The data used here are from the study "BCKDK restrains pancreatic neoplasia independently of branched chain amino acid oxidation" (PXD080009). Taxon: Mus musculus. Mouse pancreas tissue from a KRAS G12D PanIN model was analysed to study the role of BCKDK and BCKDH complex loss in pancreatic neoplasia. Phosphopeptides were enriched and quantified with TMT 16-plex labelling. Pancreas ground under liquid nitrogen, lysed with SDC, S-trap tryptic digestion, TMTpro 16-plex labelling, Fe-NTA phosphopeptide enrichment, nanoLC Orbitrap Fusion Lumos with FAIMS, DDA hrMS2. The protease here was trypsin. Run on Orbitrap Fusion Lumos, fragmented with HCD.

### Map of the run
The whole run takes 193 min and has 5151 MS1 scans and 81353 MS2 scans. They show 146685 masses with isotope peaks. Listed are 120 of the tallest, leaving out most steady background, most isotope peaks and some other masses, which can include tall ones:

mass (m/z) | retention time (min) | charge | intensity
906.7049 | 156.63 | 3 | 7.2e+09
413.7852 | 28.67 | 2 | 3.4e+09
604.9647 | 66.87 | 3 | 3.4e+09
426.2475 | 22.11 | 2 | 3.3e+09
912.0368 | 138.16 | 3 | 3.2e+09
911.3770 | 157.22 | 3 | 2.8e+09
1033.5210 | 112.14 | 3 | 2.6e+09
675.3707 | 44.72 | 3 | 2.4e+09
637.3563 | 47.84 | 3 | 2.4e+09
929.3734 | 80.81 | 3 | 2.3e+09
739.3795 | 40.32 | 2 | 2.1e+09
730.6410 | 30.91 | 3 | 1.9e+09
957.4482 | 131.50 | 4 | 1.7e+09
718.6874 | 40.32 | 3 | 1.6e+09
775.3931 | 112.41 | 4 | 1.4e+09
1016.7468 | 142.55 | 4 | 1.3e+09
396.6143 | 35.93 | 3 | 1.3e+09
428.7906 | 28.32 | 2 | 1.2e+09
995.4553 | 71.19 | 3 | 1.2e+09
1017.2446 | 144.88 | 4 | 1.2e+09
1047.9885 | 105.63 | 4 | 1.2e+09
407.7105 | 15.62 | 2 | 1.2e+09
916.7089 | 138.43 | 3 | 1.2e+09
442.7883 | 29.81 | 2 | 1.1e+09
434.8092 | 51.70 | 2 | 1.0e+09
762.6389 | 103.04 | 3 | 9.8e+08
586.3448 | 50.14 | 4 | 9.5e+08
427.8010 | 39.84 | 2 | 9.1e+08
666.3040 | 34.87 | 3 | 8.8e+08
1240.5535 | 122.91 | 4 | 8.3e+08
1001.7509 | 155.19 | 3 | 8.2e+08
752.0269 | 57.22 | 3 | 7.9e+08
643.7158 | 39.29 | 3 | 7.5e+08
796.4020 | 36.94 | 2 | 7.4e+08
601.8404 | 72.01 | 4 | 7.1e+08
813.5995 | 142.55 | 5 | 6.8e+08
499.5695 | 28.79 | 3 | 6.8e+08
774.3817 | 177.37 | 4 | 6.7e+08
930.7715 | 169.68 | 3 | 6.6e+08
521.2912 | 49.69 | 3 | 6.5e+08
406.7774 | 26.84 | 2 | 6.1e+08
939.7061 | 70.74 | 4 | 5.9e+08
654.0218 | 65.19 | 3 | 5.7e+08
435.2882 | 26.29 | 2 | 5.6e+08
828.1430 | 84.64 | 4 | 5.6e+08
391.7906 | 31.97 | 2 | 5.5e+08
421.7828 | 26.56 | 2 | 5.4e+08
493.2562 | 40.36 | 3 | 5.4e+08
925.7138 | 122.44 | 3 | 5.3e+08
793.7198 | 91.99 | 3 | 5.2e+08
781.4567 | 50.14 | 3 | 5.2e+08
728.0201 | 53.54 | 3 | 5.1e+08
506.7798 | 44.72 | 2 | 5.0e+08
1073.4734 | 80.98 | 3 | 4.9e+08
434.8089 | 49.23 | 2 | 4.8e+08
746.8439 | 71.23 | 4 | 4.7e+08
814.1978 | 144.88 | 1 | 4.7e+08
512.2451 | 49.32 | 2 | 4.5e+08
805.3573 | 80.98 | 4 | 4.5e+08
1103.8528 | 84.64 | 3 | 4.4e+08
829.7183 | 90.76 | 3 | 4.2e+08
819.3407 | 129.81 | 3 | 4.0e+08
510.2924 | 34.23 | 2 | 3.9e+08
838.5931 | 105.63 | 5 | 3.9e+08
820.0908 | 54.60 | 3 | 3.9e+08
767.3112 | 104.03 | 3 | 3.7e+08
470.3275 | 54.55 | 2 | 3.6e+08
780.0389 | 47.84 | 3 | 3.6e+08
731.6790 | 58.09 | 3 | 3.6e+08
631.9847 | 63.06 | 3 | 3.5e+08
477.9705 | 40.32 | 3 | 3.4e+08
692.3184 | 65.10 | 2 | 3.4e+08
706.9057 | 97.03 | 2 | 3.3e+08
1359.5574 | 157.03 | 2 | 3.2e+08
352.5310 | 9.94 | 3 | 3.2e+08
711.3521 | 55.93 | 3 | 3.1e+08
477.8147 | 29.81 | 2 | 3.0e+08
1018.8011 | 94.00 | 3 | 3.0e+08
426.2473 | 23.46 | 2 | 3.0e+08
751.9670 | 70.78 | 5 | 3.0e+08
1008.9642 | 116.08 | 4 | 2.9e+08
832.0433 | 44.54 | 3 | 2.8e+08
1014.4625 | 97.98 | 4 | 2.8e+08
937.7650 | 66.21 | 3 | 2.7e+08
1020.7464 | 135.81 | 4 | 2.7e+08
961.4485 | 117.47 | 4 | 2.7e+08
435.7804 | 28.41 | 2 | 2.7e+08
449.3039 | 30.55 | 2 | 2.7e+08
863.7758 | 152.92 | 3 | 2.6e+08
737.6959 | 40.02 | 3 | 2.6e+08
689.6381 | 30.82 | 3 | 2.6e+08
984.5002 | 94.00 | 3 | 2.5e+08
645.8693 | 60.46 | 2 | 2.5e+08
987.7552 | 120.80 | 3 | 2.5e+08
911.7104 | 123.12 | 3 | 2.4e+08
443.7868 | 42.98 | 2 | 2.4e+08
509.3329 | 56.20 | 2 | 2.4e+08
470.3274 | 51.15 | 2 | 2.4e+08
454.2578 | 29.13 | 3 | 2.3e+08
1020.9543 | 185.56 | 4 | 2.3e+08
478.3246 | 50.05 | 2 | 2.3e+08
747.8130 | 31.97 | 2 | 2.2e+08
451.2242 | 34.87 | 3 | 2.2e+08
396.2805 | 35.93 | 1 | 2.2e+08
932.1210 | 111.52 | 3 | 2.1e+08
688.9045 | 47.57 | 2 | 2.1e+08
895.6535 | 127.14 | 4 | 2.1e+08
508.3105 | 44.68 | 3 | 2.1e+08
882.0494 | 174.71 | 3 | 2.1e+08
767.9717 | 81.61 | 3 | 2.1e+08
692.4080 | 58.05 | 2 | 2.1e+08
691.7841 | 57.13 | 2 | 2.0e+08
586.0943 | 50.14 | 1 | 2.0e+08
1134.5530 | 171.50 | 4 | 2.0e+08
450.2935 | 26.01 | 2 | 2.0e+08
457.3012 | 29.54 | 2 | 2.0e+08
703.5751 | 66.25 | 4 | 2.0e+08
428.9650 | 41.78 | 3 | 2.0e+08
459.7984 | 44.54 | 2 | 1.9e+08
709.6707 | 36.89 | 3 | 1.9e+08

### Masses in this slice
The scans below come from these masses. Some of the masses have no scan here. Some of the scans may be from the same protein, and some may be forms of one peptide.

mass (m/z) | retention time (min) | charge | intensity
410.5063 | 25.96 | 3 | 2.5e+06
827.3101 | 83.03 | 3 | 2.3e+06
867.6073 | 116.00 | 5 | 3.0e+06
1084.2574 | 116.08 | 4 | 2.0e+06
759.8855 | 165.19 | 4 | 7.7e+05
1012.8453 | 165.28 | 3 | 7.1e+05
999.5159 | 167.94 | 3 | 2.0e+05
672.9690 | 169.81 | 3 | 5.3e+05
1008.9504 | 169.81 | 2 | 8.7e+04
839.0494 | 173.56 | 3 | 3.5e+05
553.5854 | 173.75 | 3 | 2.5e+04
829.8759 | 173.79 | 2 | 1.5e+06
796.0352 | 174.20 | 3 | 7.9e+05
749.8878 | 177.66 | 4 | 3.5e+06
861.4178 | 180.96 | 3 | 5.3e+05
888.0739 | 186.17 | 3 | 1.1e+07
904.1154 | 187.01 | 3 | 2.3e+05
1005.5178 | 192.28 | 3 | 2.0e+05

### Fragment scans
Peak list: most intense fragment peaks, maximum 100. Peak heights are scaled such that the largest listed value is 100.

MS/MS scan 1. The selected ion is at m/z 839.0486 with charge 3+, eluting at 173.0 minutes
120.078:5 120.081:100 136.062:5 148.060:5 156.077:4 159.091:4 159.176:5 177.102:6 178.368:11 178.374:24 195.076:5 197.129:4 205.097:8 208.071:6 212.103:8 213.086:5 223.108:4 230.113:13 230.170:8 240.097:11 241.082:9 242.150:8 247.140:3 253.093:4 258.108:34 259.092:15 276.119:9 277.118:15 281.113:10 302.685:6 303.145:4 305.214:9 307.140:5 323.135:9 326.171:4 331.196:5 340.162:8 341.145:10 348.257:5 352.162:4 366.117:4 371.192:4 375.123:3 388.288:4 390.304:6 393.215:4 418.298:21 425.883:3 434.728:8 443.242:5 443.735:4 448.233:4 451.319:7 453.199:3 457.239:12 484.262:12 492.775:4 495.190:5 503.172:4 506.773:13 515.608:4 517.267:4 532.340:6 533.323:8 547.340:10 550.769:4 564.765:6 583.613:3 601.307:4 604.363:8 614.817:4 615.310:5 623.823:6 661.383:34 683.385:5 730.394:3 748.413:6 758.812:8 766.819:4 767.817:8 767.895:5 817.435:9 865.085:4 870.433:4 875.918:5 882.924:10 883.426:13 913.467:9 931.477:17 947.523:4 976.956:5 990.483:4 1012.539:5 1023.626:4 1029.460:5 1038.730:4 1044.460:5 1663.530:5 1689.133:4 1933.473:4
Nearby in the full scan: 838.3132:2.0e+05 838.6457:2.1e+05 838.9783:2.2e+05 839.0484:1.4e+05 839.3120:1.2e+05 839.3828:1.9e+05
Proposed sequence: [TMTpro]-IEGGSS[Phospho]NVFSMFEQTQIQE - good
From: Myosin regulatory light chain 2, ventricular/cardiac muscle isoform (Myl2, P51667)
Peak identities:
m/z 148.06: y1
m/z 276.12: y2
m/z 418.30: b1
m/z 547.34: b2
m/z 604.36: b3
m/z 661.38: b4
m/z 748.41: b5
m/z 1029.46: b7
m/z 258.11: y2-H2O
m/z 259.09: y2-NH3
m/z 371.19: y3-H2O
m/z 817.44: b6-H3PO4
m/z 931.48: b7-H3PO4
m/z 390.30: a1
m/z 495.19: int(SMFE)
m/z 120.08: imm. F
m/z 305.21: tag ion

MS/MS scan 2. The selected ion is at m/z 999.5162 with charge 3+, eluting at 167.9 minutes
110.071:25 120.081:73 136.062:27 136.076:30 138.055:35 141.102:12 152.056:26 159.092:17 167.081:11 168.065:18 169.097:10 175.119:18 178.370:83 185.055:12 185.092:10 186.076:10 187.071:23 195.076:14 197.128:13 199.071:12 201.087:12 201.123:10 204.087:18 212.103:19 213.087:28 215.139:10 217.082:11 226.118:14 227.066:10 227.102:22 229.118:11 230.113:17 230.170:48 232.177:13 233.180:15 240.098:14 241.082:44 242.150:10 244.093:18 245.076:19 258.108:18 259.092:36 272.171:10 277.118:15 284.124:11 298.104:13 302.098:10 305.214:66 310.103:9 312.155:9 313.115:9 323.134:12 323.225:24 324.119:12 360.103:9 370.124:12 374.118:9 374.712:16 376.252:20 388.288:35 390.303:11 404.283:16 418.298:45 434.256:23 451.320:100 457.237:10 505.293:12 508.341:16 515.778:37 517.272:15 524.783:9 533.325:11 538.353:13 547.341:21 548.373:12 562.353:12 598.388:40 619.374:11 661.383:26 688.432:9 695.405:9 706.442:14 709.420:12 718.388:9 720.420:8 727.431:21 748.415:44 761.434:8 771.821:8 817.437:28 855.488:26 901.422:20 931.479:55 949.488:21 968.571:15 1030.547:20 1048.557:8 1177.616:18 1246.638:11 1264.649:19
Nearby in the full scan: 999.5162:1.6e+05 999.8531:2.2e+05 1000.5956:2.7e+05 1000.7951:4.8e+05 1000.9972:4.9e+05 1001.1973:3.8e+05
Proposed sequence: unassigned

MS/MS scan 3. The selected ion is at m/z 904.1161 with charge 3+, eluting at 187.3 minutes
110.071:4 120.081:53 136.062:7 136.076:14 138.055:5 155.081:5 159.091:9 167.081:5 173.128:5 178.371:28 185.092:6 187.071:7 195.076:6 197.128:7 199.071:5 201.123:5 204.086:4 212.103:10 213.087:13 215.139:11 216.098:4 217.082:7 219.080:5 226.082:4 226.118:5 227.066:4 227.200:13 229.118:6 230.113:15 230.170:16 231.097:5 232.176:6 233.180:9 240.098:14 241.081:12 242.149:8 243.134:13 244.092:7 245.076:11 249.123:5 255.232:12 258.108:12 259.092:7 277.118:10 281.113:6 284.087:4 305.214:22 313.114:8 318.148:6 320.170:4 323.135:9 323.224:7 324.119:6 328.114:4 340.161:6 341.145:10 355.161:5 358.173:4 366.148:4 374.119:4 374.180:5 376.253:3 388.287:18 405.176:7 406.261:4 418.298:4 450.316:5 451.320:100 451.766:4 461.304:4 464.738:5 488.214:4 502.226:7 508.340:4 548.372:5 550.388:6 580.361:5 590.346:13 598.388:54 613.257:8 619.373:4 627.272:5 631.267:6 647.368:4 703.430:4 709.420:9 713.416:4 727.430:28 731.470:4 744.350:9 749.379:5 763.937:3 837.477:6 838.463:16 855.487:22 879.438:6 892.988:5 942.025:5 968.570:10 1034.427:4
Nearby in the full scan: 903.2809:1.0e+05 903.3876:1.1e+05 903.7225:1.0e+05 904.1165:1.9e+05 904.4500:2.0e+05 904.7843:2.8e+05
Proposed sequence: IEGGSSNVFSMFEQTQIQEFK[TMTpro] - good
From: Myosin regulatory light chain 2, ventricular/cardiac muscle isoform (Myl2, P51667)
Peak identities:
m/z 451.32: y1
m/z 598.39: y2
m/z 727.43: y3
m/z 855.49: y4
m/z 968.57: y5
m/z 243.13: b2
m/z 744.35: b8
m/z 709.42: y3-H2O
m/z 837.48: y4-H2O
m/z 838.46: y4-NH3
m/z 627.27: b7-H2O
m/z 215.14: a2
m/z 226.08: int(EGG-H2O)
m/z 244.09: int(EGG)
m/z 340.16: int(QTQ-H2O)
m/z 358.17: int(QTQ)
m/z 366.15: int(FSM)
m/z 405.18: int(FEQ)
m/z 120.08: imm. F
m/z 305.21: tag ion

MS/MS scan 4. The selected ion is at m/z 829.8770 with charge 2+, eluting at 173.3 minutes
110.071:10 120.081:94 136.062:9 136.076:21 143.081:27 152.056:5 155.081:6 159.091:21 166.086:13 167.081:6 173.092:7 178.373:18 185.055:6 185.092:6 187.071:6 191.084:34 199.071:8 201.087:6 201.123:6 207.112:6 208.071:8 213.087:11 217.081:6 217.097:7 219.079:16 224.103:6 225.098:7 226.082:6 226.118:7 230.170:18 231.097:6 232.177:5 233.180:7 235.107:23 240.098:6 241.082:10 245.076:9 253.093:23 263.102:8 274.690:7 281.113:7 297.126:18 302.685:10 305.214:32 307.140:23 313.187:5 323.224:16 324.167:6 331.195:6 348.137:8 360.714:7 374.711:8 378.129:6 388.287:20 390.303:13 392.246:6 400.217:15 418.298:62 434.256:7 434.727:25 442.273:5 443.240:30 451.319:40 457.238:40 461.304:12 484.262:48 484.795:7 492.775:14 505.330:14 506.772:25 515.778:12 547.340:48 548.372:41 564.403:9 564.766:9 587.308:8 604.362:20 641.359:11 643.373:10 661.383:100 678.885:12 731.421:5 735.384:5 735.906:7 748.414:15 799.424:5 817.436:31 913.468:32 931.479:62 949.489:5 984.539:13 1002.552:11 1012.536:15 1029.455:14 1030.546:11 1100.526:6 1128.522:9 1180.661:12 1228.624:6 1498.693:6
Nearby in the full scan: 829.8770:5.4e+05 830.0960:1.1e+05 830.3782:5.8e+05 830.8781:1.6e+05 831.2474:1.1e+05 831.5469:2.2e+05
Relative to scan 1, the neutral mass is about 856.38 Da lighter. Shared peaks include scan 1's b1, b2, b3, b4, b5 and b7.
Proposed sequence: [TMTpro]-IEGGSS[Phospho]NVFSMF - firm
From: Myosin regulatory light chain 2, ventricular/cardiac muscle isoform (Myl2, P51667)
Peak identities:
m/z 166.09: y1
m/z 297.13: y2
m/z 418.30: b1
m/z 547.34: b2
m/z 604.36: b3
m/z 661.38: b4
m/z 748.41: b5
m/z 1029.46: b7
m/z 1128.52: b8
m/z 643.37: b4-H2O
m/z 817.44: b6-H3PO4
m/z 931.48: b7-H3PO4
m/z 1030.55: b8-H3PO4
m/z 390.30: a1
m/z 1100.53: a8
m/z 120.08: imm. F
m/z 305.21: tag ion

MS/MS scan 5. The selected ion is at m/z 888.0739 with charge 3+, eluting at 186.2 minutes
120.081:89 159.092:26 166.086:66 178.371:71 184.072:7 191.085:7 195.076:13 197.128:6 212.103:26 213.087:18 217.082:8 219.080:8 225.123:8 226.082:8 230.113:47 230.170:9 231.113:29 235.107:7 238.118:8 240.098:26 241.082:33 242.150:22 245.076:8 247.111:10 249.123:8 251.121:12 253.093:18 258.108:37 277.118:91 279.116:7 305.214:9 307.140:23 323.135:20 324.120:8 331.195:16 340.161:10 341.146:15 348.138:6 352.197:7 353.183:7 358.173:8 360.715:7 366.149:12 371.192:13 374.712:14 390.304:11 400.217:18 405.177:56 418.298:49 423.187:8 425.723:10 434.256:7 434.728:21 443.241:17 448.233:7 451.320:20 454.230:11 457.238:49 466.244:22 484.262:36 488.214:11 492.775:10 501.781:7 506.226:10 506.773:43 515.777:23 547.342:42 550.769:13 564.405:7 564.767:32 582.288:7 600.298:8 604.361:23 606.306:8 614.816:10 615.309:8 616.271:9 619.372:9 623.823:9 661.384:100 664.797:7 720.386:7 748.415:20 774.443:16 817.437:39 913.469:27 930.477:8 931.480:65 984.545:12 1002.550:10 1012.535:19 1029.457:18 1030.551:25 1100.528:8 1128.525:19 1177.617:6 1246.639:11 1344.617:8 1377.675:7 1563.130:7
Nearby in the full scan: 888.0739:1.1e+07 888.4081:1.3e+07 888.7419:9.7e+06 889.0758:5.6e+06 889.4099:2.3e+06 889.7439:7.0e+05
Against scan 1, this peptide measures about 147.08 Da heavier. The peaks in common include scan 1's b1, b2, b3, b4, b5 and b7. Moved by the same mass: scan 1's y2 to 423.19 (y3 here).
Proposed sequence: [TMTpro]-IEGGSS[Phospho]NVFSMFEQTQIQEF - firm
From: Myosin regulatory light chain 2, ventricular/cardiac muscle isoform (Myl2, P51667)
Peak identities:
m/z 166.09: y1
m/z 423.19: y3
m/z 418.30: b1
m/z 547.34: b2
m/z 604.36: b3
m/z 661.38: b4
m/z 748.42: b5
m/z 1029.46: b7
m/z 1128.53: b8
m/z 277.12: y2-H2O
m/z 405.18: y3-H2O
m/z 817.44: b6-H3PO4
m/z 931.48: b7-H3PO4
m/z 1030.55: b8-H3PO4
m/z 1177.62: b9-H3PO4
m/z 1344.62: b10-H2O
m/z 390.30: a1
m/z 1100.53: a8
m/z 340.16: int(QTQ-H2O)
m/z 348.14: int(FSM-H2O)
m/z 353.18: int(IQE-H2O)
m/z 358.17: int(QTQ)
m/z 366.15: int(FSM)
m/z 371.19: int(IQE)
m/z 506.23: int(FEQT)
m/z 120.08: imm. F
m/z 305.21: tag ion

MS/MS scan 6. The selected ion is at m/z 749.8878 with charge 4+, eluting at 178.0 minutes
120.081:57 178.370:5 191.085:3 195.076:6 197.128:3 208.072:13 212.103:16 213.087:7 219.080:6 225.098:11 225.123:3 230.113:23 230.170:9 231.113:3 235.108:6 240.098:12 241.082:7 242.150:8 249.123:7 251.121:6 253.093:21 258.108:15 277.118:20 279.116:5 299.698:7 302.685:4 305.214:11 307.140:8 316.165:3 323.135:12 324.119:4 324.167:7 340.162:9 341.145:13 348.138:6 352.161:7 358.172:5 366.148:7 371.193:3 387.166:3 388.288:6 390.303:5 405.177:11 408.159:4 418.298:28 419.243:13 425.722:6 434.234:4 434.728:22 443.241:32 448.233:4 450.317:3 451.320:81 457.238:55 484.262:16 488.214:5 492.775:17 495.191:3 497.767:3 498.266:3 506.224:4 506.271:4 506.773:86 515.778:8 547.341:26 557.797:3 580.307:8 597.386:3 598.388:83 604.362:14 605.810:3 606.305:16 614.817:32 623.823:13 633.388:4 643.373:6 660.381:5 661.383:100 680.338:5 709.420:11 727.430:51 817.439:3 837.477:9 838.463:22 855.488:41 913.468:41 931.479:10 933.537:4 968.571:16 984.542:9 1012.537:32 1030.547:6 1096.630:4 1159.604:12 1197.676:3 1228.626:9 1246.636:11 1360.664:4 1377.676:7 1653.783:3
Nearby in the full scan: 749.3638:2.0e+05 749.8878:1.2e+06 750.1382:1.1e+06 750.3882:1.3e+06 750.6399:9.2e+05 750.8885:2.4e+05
Proposed sequence: [TMTpro]-IEGGS[Dehydrated]SNVFSMFEQTQIQEFK[TMTpro] - tentative; else [TMTpro]-IEGGSS[Dehydrated]NVFSMFEQTQIQEFK[TMTpro] - tentative
The site of the modification is ambiguous.
From: Myosin regulatory light chain 2, ventricular/cardiac muscle isoform (Myl2, P51667)
Peak identities under the best match:
m/z 451.32: y1
m/z 598.39: y2
m/z 299.70: y2++
m/z 727.43: y3
m/z 855.49: y4
m/z 968.57: y5
m/z 1096.63: y6
m/z 1197.68: y7
m/z 418.30: b1
m/z 547.34: b2
m/z 604.36: b3
m/z 661.38: b4
m/z 817.44: b6
m/z 931.48: b7
m/z 1030.55: b8
m/z 709.42: y3-H2O
m/z 837.48: y4-H2O
m/z 838.46: y4-NH3
m/z 419.24: y4-H2O++
m/z 643.37: b4-H2O
m/z 913.47: b7-H2O
m/z 1012.54: b8-H2O
m/z 1159.60: b9-H2O
m/z 1246.64: b10-H2O
m/z 1377.68: b11-H2O
m/z 1653.78: b13-H2O
m/z 390.30: a1
m/z 633.39: a4
m/z 191.09: int(SM-CO)
m/z 212.10: int(QT-H2O)
m/z 219.08: int(SM)
m/z 230.11: int(QT)
m/z 235.11: int(FS)
m/z 240.10: int(EQ-H2O)
m/z 242.15: int(QI)
m/z 249.12: int(FE-CO)
m/z 251.12: int(MF-CO)
m/z 258.11: int(EQ)
m/z 277.12: int(FE)
m/z 279.12: int(MF)
m/z 340.16: int(QTQ-H2O)
m/z 348.14: int(FSM-H2O)
m/z 358.17: int(QTQ)
m/z 366.15: int(FSM)
m/z 371.19: int(IQE)
m/z 387.17: int(FEQ-H2O)
m/z 405.18: int(FEQ)
m/z 408.16: int(MFE)
m/z 495.19: int(SMFE)
m/z 506.22: int(FEQT)
m/z 120.08: imm. F
m/z 305.21: tag ion

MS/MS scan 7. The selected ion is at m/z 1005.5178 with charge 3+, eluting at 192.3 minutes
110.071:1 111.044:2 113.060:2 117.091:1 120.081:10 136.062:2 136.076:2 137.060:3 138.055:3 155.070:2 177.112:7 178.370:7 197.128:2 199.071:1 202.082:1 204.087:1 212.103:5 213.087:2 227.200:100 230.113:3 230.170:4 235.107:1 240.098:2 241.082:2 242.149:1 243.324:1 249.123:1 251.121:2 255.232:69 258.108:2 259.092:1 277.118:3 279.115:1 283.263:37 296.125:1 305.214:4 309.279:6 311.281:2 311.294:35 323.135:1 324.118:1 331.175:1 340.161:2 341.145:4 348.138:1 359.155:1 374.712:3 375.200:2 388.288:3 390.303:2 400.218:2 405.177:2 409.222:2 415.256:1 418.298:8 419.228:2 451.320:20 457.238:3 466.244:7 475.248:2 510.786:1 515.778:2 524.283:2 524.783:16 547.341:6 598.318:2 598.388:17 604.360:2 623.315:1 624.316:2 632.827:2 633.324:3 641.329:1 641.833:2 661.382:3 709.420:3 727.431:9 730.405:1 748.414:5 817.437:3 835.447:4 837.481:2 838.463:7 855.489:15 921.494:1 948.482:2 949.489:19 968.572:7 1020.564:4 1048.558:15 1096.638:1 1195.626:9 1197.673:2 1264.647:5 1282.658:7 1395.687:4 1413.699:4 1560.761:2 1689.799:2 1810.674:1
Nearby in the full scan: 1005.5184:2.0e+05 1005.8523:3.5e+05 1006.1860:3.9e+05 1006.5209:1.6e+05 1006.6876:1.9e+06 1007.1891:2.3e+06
Compared with scan 3, this peptide measures about 304.21 Da heavier. Shared peaks include scan 3's y1, y2, y3, y4 and y5. Shifted by that mass: scan 3's b2 to 547.34, b8 to 1048.56.
Proposed sequence: [TMTpro]-IEGGSSNVFSMFEQTQIQEFK[TMTpro] - firm
From: Myosin regulatory light chain 2, ventricular/cardiac muscle isoform (Myl2, P51667)
Peak identities:
m/z 451.32: y1
m/z 598.39: y2
m/z 727.43: y3
m/z 855.49: y4
m/z 968.57: y5
m/z 1096.64: y6
m/z 1197.67: y7
m/z 418.30: b1
m/z 547.34: b2
m/z 604.36: b3
m/z 661.38: b4
m/z 748.41: b5
m/z 835.45: b6
m/z 949.49: b7
m/z 1048.56: b8
m/z 1195.63: b9
m/z 1282.66: b10
m/z 1413.70: b11
m/z 1560.76: b12
m/z 1689.80: b13
m/z 709.42: y3-H2O
m/z 837.48: y4-H2O
m/z 838.46: y4-NH3
m/z 730.41: b5-H2O
m/z 817.44: b6-H2O
m/z 1264.65: b10-H2O
m/z 1395.69: b11-H2O
m/z 390.30: a1
m/z 921.49: a7
m/z 1020.56: a8
m/z 202.08: int(GGS)
m/z 341.15: int(EQT-H2O)
m/z 359.16: int(EQT)
m/z 405.18: int(FEQ)
m/z 120.08: imm. F
m/z 305.21: tag ion

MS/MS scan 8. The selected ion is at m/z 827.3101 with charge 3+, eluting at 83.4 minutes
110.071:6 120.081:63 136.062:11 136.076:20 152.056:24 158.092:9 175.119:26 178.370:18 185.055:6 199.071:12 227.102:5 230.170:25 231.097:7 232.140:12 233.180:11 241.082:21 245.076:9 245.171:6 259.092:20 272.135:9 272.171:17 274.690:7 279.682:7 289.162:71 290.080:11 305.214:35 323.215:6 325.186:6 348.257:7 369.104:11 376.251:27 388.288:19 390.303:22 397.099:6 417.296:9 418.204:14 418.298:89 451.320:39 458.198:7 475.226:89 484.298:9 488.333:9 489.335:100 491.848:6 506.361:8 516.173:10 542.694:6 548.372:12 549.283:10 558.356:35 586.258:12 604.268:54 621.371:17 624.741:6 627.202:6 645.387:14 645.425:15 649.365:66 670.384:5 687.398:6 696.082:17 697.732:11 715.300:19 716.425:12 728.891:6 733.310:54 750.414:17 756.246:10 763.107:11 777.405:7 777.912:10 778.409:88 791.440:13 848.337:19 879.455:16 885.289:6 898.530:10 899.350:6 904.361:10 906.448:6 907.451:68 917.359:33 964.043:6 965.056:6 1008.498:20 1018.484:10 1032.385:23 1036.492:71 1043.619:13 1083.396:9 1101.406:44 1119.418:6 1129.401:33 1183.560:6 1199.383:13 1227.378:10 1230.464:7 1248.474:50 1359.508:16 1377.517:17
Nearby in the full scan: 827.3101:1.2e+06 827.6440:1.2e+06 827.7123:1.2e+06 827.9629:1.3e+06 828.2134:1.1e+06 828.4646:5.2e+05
Proposed sequence: [TMTpro]-IAC[Carbamidomethyl]EEEFS[Phospho]DS[Phospho]DEEGEGGR - firm
From: Histone deacetylase 1 (Hdac1, O09106)
Peak identities:
m/z 175.12: y1
m/z 232.14: y2
m/z 289.16: y3
m/z 418.20: y4
m/z 475.23: y5
m/z 604.27: y6
m/z 733.31: y7
m/z 848.34: y8
m/z 418.30: b1
m/z 489.34: b2
m/z 649.37: b3
m/z 778.41: b4
m/z 907.45: b5
m/z 1036.49: b6
m/z 1183.56: b7
m/z 158.09: y1-NH3
m/z 272.14: y3-NH3
m/z 458.20: y5-NH3
m/z 586.26: y6-H2O
m/z 715.30: y7-H2O
m/z 917.36: y9-H3PO4
m/z 1032.39: y10-H3PO4
m/z 1199.38: y11-H3PO4
m/z 1018.48: b6-H2O
m/z 390.30: a1
m/z 621.37: a3
m/z 750.41: a4
m/z 879.46: a5
m/z 1008.50: a6
m/z 231.10: int(EE-CO)
m/z 241.08: int(EE-H2O)
m/z 245.08: int(DE)
m/z 259.09: int(EE)
m/z 290.08: int(C[Carbamidomethyl]E)
m/z 120.08: imm. F
m/z 305.21: tag ion

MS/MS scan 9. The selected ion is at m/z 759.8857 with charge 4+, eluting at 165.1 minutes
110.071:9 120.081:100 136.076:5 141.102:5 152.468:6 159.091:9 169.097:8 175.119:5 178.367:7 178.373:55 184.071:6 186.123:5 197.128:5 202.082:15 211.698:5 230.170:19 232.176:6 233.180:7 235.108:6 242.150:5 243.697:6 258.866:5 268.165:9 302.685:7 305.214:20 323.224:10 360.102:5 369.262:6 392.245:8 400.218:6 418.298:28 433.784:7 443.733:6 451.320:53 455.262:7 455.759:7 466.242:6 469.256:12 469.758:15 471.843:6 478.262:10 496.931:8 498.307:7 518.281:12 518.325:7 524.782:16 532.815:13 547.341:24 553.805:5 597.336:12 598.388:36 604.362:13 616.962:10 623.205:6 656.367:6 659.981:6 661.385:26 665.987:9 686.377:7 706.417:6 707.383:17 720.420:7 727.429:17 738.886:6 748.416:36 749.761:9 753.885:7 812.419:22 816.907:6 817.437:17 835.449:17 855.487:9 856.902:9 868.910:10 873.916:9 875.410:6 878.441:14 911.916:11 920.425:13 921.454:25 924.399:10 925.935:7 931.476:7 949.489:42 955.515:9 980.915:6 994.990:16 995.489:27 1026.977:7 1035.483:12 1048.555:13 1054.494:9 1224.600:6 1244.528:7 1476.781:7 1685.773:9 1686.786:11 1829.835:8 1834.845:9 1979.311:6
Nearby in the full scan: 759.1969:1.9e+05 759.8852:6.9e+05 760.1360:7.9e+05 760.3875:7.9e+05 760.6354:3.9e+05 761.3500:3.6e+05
Compared with scan 7, this peptide measures about 21.98 Da heavier. Recurring here: that scan's b5, b6, b7, b8, y1, y2, y3 and y4.
Proposed sequence: [TMTpro]-IEGGSSNVFSMFEQTQIQEFK[TMTpro] + a sodium ion in place of a proton (+21.982 Da) (site open) - good
From: Myosin regulatory light chain 2, ventricular/cardiac muscle isoform (Myl2, P51667)
Peak identities:
m/z 451.32: y1
m/z 598.39: y2
m/z 727.43: y3
m/z 855.49: y4
m/z 738.89: y9++
m/z 812.42: y10++
m/z 921.45: y12++
m/z 994.99: y13++
m/z 418.30: b1
m/z 547.34: b2
m/z 604.36: b3
m/z 661.39: b4
m/z 748.42: b5
m/z 835.45: b6
m/z 949.49: b7
m/z 1048.56: b8
m/z 817.44: b6-H2O
m/z 931.48: b7-H2O
m/z 720.42: a5
m/z 184.07: int(SN-H2O)
m/z 202.08: int(SN)
m/z 235.11: int(FS)
m/z 242.15: int(QI)
m/z 120.08: imm. F
m/z 305.21: tag ion
m/z 995.49: y13++ iso1

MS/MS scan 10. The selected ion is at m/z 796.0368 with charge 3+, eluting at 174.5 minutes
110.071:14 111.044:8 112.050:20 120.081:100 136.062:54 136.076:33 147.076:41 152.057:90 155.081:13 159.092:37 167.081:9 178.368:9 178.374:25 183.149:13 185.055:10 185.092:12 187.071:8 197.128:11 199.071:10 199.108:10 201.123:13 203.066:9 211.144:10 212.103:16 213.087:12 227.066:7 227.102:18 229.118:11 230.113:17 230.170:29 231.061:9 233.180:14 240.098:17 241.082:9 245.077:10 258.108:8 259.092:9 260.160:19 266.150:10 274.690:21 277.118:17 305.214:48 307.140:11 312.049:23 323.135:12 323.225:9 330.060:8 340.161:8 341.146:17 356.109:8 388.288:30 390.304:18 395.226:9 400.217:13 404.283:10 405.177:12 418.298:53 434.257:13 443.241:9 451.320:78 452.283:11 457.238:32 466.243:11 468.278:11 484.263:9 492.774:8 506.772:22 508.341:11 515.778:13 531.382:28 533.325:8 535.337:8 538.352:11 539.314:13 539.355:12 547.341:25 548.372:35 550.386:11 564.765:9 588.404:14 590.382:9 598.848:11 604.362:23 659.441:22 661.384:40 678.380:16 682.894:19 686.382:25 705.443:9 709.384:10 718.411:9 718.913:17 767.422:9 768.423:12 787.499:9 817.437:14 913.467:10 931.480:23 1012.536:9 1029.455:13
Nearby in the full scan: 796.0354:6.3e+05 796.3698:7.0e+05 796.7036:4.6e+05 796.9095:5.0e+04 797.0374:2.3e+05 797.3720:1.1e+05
Against scan 1, the neutral mass is about 129.04 Da lighter. The peaks in common include scan 1's b1, b2, b3, b4 and b7.
Proposed sequence: [TMTpro]-IEGGS[Phospho]SNVFSMFEQTQIQ - tentative; else [TMTpro]-IEGGSS[Phospho]NVFSMFEQTQIQ - tentative
The site of the modification is ambiguous.
From: Myosin regulatory light chain 2, ventricular/cardiac muscle isoform (Myl2, P51667)
Peak identities under the best match:
m/z 147.08: y1
m/z 260.16: y2
m/z 418.30: b1
m/z 547.34: b2
m/z 604.36: b3
m/z 661.38: b4
m/z 1029.46: b7
m/z 817.44: b6-H3PO4
m/z 931.48: b7-H3PO4
m/z 390.30: a1
m/z 405.18: int(FEQ)
m/z 120.08: imm. F
m/z 305.21: tag ion

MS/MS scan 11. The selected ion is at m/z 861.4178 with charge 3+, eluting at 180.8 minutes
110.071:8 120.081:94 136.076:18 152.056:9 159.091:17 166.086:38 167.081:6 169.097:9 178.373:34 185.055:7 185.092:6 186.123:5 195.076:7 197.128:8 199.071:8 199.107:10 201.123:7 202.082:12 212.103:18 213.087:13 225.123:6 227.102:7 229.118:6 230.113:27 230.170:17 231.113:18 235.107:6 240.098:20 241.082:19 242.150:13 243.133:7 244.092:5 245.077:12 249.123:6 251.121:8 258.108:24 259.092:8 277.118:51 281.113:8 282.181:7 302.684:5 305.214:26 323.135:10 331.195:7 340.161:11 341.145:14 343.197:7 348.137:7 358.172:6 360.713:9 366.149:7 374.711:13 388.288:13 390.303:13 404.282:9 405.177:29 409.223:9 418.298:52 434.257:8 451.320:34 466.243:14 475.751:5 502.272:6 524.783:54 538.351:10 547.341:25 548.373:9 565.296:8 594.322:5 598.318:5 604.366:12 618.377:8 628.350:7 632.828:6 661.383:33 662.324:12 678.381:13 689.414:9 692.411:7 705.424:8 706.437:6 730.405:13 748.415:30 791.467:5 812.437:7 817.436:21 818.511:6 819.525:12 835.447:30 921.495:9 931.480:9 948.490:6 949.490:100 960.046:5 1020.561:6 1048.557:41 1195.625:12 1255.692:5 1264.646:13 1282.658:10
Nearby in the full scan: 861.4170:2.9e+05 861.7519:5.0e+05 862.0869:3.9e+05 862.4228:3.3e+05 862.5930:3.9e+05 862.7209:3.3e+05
Against scan 5, the neutral mass is about 79.97 Da lighter. Recurring here: scan 5's b1, b2, b3, b4, b5 and y1. Moved by the same mass: that scan's b7 to 949.49, b8 to 1048.56.
Proposed sequence: [TMTpro]-IEGGSSNVFSMFEQTQIQEF - firm
From: Myosin regulatory light chain 2, ventricular/cardiac muscle isoform (Myl2, P51667)
Peak identities:
m/z 166.09: y1
m/z 418.30: b1
m/z 547.34: b2
m/z 604.37: b3
m/z 661.38: b4
m/z 748.42: b5
m/z 835.45: b6
m/z 949.49: b7
m/z 1048.56: b8
m/z 1195.63: b9
m/z 1282.66: b10
m/z 277.12: y2-H2O
m/z 405.18: y3-H2O
m/z 730.41: b5-H2O
m/z 817.44: b6-H2O
m/z 931.48: b7-H2O
m/z 1264.65: b10-H2O
m/z 390.30: a1
m/z 921.50: a7
m/z 1020.56: a8
m/z 202.08: int(SN)
m/z 212.10: int(QT-H2O)
m/z 230.11: int(QT)
m/z 235.11: int(FS)
m/z 240.10: int(EQ-H2O)
m/z 242.15: int(QI)
m/z 244.09: int(EGG)
m/z 258.11: int(EQ)
m/z 340.16: int(QTQ-H2O)
m/z 343.20: int(TQI)
m/z 348.14: int(FSM-H2O)
m/z 358.17: int(QTQ)
m/z 366.15: int(FSM)
m/z 120.08: imm. F
m/z 305.21: tag ion

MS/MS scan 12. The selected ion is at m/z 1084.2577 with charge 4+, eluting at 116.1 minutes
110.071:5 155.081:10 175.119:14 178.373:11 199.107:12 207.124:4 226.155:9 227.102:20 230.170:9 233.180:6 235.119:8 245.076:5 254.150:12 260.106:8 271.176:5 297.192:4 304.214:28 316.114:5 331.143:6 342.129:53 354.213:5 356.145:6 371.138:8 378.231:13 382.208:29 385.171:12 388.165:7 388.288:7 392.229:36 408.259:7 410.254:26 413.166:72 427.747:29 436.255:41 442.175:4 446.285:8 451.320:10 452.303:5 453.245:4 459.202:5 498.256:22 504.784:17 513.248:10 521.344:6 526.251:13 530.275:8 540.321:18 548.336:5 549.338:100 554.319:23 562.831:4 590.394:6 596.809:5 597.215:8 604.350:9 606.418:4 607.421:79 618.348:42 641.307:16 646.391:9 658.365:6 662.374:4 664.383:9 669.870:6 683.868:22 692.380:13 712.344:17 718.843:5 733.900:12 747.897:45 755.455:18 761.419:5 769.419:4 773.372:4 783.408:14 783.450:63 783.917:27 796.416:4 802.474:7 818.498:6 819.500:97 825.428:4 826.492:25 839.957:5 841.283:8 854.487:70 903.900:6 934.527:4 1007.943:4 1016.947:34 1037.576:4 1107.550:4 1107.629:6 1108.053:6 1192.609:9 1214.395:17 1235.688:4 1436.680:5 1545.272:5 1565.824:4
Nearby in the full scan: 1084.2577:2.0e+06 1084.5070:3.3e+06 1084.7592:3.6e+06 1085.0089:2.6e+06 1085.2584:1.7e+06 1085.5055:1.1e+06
Proposed sequence: [TMTpro]-MLPHAPGVQMQAIPEDAIPEES[Phospho]GDEDEEDPDK[TMTpro]R - firm
From: Histone deacetylase 1 (Hdac1, O09106)
Peak identities:
m/z 175.12: y1
m/z 607.42: y2
m/z 304.21: y2++
m/z 819.50: y4
m/z 410.25: y4++
m/z 934.53: y5
m/z 1192.61: y7
m/z 596.81: y7++
m/z 1436.68: y9
m/z 718.84: y9++
m/z 436.26: b1
m/z 549.34: b2
m/z 646.39: b3
m/z 783.45: b4
m/z 392.23: b4++
m/z 854.49: b5
m/z 427.75: b5++
m/z 504.78: b7++
m/z 1107.63: b8
m/z 554.32: b8++
m/z 1235.69: b9
m/z 618.35: b9++
m/z 683.87: b10++
m/z 747.90: b11++
m/z 1565.82: b12
m/z 783.41: b12++
m/z 839.96: b13++
m/z 590.39: y2-NH3
m/z 802.47: y4-NH3
m/z 903.90: y13-H3PO4++
m/z 1016.95: y15-H3PO4++
m/z 408.26: a1
m/z 521.34: a2
m/z 755.46: a4
m/z 826.49: a5
m/z 155.08: int(PG)
m/z 199.11: int(PE-CO)
m/z 207.12: int(PH-CO)
m/z 227.10: int(PE)
m/z 235.12: int(PH)
m/z 245.08: int(ED)
m/z 254.15: int(PGV)
m/z 260.11: int(QM)
m/z 316.11: int(EDA)
m/z 331.14: int(MQA)
m/z 342.13: int(PED)
m/z 356.15: int(PEE)
m/z 382.21: int(PGVQ)
m/z 388.17: int(QMQ)
m/z 413.17: int(PEDA)
m/z 459.20: int(QMQA)
m/z 513.25: int(PGVQM)
m/z 526.25: int(PEDAI)
m/z 548.34: int(DK[TMTpro])
m/z 641.31: int(PGVQMQ)
m/z 110.07: imm. H

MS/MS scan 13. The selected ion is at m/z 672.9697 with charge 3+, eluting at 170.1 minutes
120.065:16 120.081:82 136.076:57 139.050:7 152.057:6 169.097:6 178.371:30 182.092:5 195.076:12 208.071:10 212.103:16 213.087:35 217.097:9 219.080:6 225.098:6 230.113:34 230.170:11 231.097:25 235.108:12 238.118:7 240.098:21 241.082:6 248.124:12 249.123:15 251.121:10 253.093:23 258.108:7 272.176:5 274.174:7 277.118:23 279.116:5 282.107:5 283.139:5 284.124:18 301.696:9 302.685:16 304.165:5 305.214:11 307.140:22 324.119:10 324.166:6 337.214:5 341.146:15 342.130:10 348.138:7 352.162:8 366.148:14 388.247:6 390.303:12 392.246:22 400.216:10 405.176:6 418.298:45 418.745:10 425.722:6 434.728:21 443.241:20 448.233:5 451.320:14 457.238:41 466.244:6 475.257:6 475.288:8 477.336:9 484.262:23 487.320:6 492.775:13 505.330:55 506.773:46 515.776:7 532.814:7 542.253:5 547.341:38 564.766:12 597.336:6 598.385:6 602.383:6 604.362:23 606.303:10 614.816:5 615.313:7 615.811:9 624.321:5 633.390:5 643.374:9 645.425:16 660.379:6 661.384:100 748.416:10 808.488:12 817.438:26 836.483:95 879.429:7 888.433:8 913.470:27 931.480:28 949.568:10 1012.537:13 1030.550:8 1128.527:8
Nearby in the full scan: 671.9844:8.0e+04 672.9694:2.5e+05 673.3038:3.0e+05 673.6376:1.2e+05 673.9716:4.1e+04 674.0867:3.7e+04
Relative to scan 4, this peptide measures about 358.15 Da heavier. The peaks in common include that scan's b1, b2, b3, b4, b5 and b8.
Proposed sequence: [TMTpro]-IEGGSS[Phospho]NVFSMFEQT - good
From: Myosin regulatory light chain 2, ventricular/cardiac muscle isoform (Myl2, P51667)
Peak identities:
m/z 120.07: y1
m/z 248.12: y2
m/z 418.30: b1
m/z 547.34: b2
m/z 604.36: b3
m/z 661.38: b4
m/z 748.42: b5
m/z 1128.53: b8
m/z 230.11: y2-H2O
m/z 231.10: y2-NH3
m/z 643.37: b4-H2O
m/z 817.44: b6-H3PO4
m/z 931.48: b7-H3PO4
m/z 1030.55: b8-H3PO4
m/z 390.30: a1
m/z 633.39: a4
m/z 348.14: int(FSM-H2O)
m/z 366.15: int(FSM)
m/z 405.18: int(FEQ)
m/z 120.08: imm. F
m/z 305.21: tag ion

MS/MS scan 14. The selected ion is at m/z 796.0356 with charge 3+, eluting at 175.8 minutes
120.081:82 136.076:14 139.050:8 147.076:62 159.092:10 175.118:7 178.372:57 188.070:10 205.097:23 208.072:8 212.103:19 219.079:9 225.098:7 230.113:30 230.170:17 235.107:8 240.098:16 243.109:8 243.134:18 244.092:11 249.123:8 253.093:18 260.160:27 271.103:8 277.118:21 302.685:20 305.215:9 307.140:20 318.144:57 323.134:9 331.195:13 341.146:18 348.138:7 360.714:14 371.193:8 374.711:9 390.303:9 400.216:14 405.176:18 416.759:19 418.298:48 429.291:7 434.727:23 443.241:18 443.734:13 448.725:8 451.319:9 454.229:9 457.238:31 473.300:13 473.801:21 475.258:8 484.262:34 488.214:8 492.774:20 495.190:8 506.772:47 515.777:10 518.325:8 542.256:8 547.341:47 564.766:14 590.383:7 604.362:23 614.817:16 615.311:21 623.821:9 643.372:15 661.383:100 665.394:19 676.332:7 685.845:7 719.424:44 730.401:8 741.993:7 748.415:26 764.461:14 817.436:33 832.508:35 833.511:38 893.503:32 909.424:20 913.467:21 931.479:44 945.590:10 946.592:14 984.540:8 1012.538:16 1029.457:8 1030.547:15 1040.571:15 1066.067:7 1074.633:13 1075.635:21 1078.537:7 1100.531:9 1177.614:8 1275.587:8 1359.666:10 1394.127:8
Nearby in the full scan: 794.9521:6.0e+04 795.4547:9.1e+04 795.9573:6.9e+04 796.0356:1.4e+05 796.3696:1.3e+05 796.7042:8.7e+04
Relative to scan 1, the neutral mass is about 129.04 Da lighter. Shared peaks include that scan's b1, b2, b3, b4, b5 and b7. Shifted by that mass: that scan's y2 to 147.08 (y1 here).
Proposed sequence: [TMTpro]-IEGGSS[Phospho]NVFSMFEQTQIQ - firm
From: Myosin regulatory light chain 2, ventricular/cardiac muscle isoform (Myl2, P51667)
Peak identities:
m/z 147.08: y1
m/z 260.16: y2
m/z 418.30: b1
m/z 547.34: b2
m/z 604.36: b3
m/z 661.38: b4
m/z 748.42: b5
m/z 1029.46: b7
m/z 1275.59: b9
m/z 243.13: y2-NH3
m/z 371.19: y3-NH3
m/z 643.37: b4-H2O
m/z 730.40: b5-H2O
m/z 817.44: b6-H3PO4
m/z 931.48: b7-H3PO4
m/z 1030.55: b8-H3PO4
m/z 1177.61: b9-H3PO4
m/z 390.30: a1
m/z 244.09: int(EGG)
m/z 405.18: int(FEQ)
m/z 495.19: int(SMFE)
m/z 120.08: imm. F
m/z 305.22: tag ion

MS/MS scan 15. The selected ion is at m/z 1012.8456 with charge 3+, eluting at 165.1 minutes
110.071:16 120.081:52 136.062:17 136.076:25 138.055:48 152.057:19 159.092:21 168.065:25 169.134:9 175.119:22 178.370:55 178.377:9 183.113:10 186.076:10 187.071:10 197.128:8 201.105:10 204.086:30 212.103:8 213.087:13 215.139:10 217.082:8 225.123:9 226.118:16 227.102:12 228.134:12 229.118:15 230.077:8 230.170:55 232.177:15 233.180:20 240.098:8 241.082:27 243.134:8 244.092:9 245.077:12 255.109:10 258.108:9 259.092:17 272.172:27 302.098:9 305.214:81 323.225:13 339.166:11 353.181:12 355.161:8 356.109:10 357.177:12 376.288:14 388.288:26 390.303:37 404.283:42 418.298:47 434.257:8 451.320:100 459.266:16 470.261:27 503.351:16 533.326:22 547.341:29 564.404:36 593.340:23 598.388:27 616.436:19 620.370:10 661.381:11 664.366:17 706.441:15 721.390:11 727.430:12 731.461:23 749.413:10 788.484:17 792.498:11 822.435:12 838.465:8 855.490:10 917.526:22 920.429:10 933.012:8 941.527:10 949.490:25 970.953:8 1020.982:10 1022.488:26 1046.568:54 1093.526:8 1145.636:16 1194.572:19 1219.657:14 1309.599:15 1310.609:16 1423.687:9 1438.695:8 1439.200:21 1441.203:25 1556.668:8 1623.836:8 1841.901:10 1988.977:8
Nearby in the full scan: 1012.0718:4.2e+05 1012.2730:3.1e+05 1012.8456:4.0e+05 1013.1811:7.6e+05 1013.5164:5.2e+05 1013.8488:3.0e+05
The same neutral mass as scan 9, at another charge and at about the same time. A modification may sit on another residue here, which would move the fragments between the two sites. Recurring here: that scan's b1, b2, b4, b7, y1 and y2.
Proposed sequence: [TMTpro]-IEGGSSNVFSMFEQTQIQEFK[TMTpro] with a sodium ion in place of a proton (+21.982 Da); the site is not settled - good
From: Myosin regulatory light chain 2, ventricular/cardiac muscle isoform (Myl2, P51667)
Peak identities:
m/z 451.32: y1
m/z 598.39: y2
m/z 749.41: y3
m/z 1219.66: y7
m/z 1623.84: y10
m/z 1841.90: y12
m/z 1988.98: y13
m/z 418.30: b1
m/z 547.34: b2
m/z 661.38: b4
m/z 949.49: b7
m/z 390.30: a1
m/z 120.08: imm. F
m/z 305.21: tag ion

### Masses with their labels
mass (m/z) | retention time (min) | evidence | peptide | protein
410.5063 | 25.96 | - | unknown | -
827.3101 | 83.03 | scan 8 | [TMTpro]-IAC[Carbamidomethyl]EEEFS[Phospho]DS[Phospho]DEEGEGGR | Hdac1
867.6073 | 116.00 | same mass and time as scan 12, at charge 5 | [TMTpro]-MLPHAPGVQMQAIPEDAIPEES[Phospho]GDEDEEDPDK[TMTpro]R | Hdac1
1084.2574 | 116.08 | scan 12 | [TMTpro]-MLPHAPGVQMQAIPEDAIPEES[Phospho]GDEDEEDPDK[TMTpro]R | Hdac1
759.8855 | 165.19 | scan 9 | [TMTpro]-IEGGSSNVFSMFEQTQIQEFK[TMTpro] with a sodium ion in place of a proton (+21.982 Da) (unlocalised) | Myl2
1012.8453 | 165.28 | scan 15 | [TMTpro]-IEGGSSNVFSMFEQTQIQEFK[TMTpro], carrying a sodium ion in place of a proton (+21.982 Da) at an undetermined site | Myl2
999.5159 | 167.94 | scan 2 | unknown | -
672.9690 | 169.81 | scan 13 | [TMTpro]-IEGGSS[Phospho]NVFSMFEQT | Myl2
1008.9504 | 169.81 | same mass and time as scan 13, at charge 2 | [TMTpro]-IEGGSS[Phospho]NVFSMFEQT | Myl2
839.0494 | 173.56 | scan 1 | [TMTpro]-IEGGSS[Phospho]NVFSMFEQTQIQE | Myl2
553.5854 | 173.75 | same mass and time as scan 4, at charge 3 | [TMTpro]-IEGGSS[Phospho]NVFSMF | Myl2
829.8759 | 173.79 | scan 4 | [TMTpro]-IEGGSS[Phospho]NVFSMF | Myl2
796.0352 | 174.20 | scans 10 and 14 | [TMTpro]-IEGGSS[Phospho]NVFSMFEQTQIQ | Myl2
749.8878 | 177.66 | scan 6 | [TMTpro]-IEGGS[Dehydrated]SNVFSMFEQTQIQEFK[TMTpro] (site uncertain) | Myl2
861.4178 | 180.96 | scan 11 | [TMTpro]-IEGGSSNVFSMFEQTQIQEF | Myl2
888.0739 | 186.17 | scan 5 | [TMTpro]-IEGGSS[Phospho]NVFSMFEQTQIQEF | Myl2
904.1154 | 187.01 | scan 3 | IEGGSSNVFSMFEQTQIQEFK[TMTpro] | Myl2
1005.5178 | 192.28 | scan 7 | [TMTpro]-IEGGSSNVFSMFEQTQIQEFK[TMTpro] | Myl2

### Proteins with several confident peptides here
- Scans 1, 3, 4, 5, 6, 7, 9, 10, 11, 13, 14 and 15: 6 peptides of Myosin regulatory light chain 2, ventricular/cardiac muscle isoform (Myl2, P51667). These scans cover residues 10-30 of its 166 residues.
- Scans 8 and 12: 2 peptides of Histone deacetylase 1 (Hdac1, O09106). These scans cover residues 372-404 and 414-431 of its 482 residues.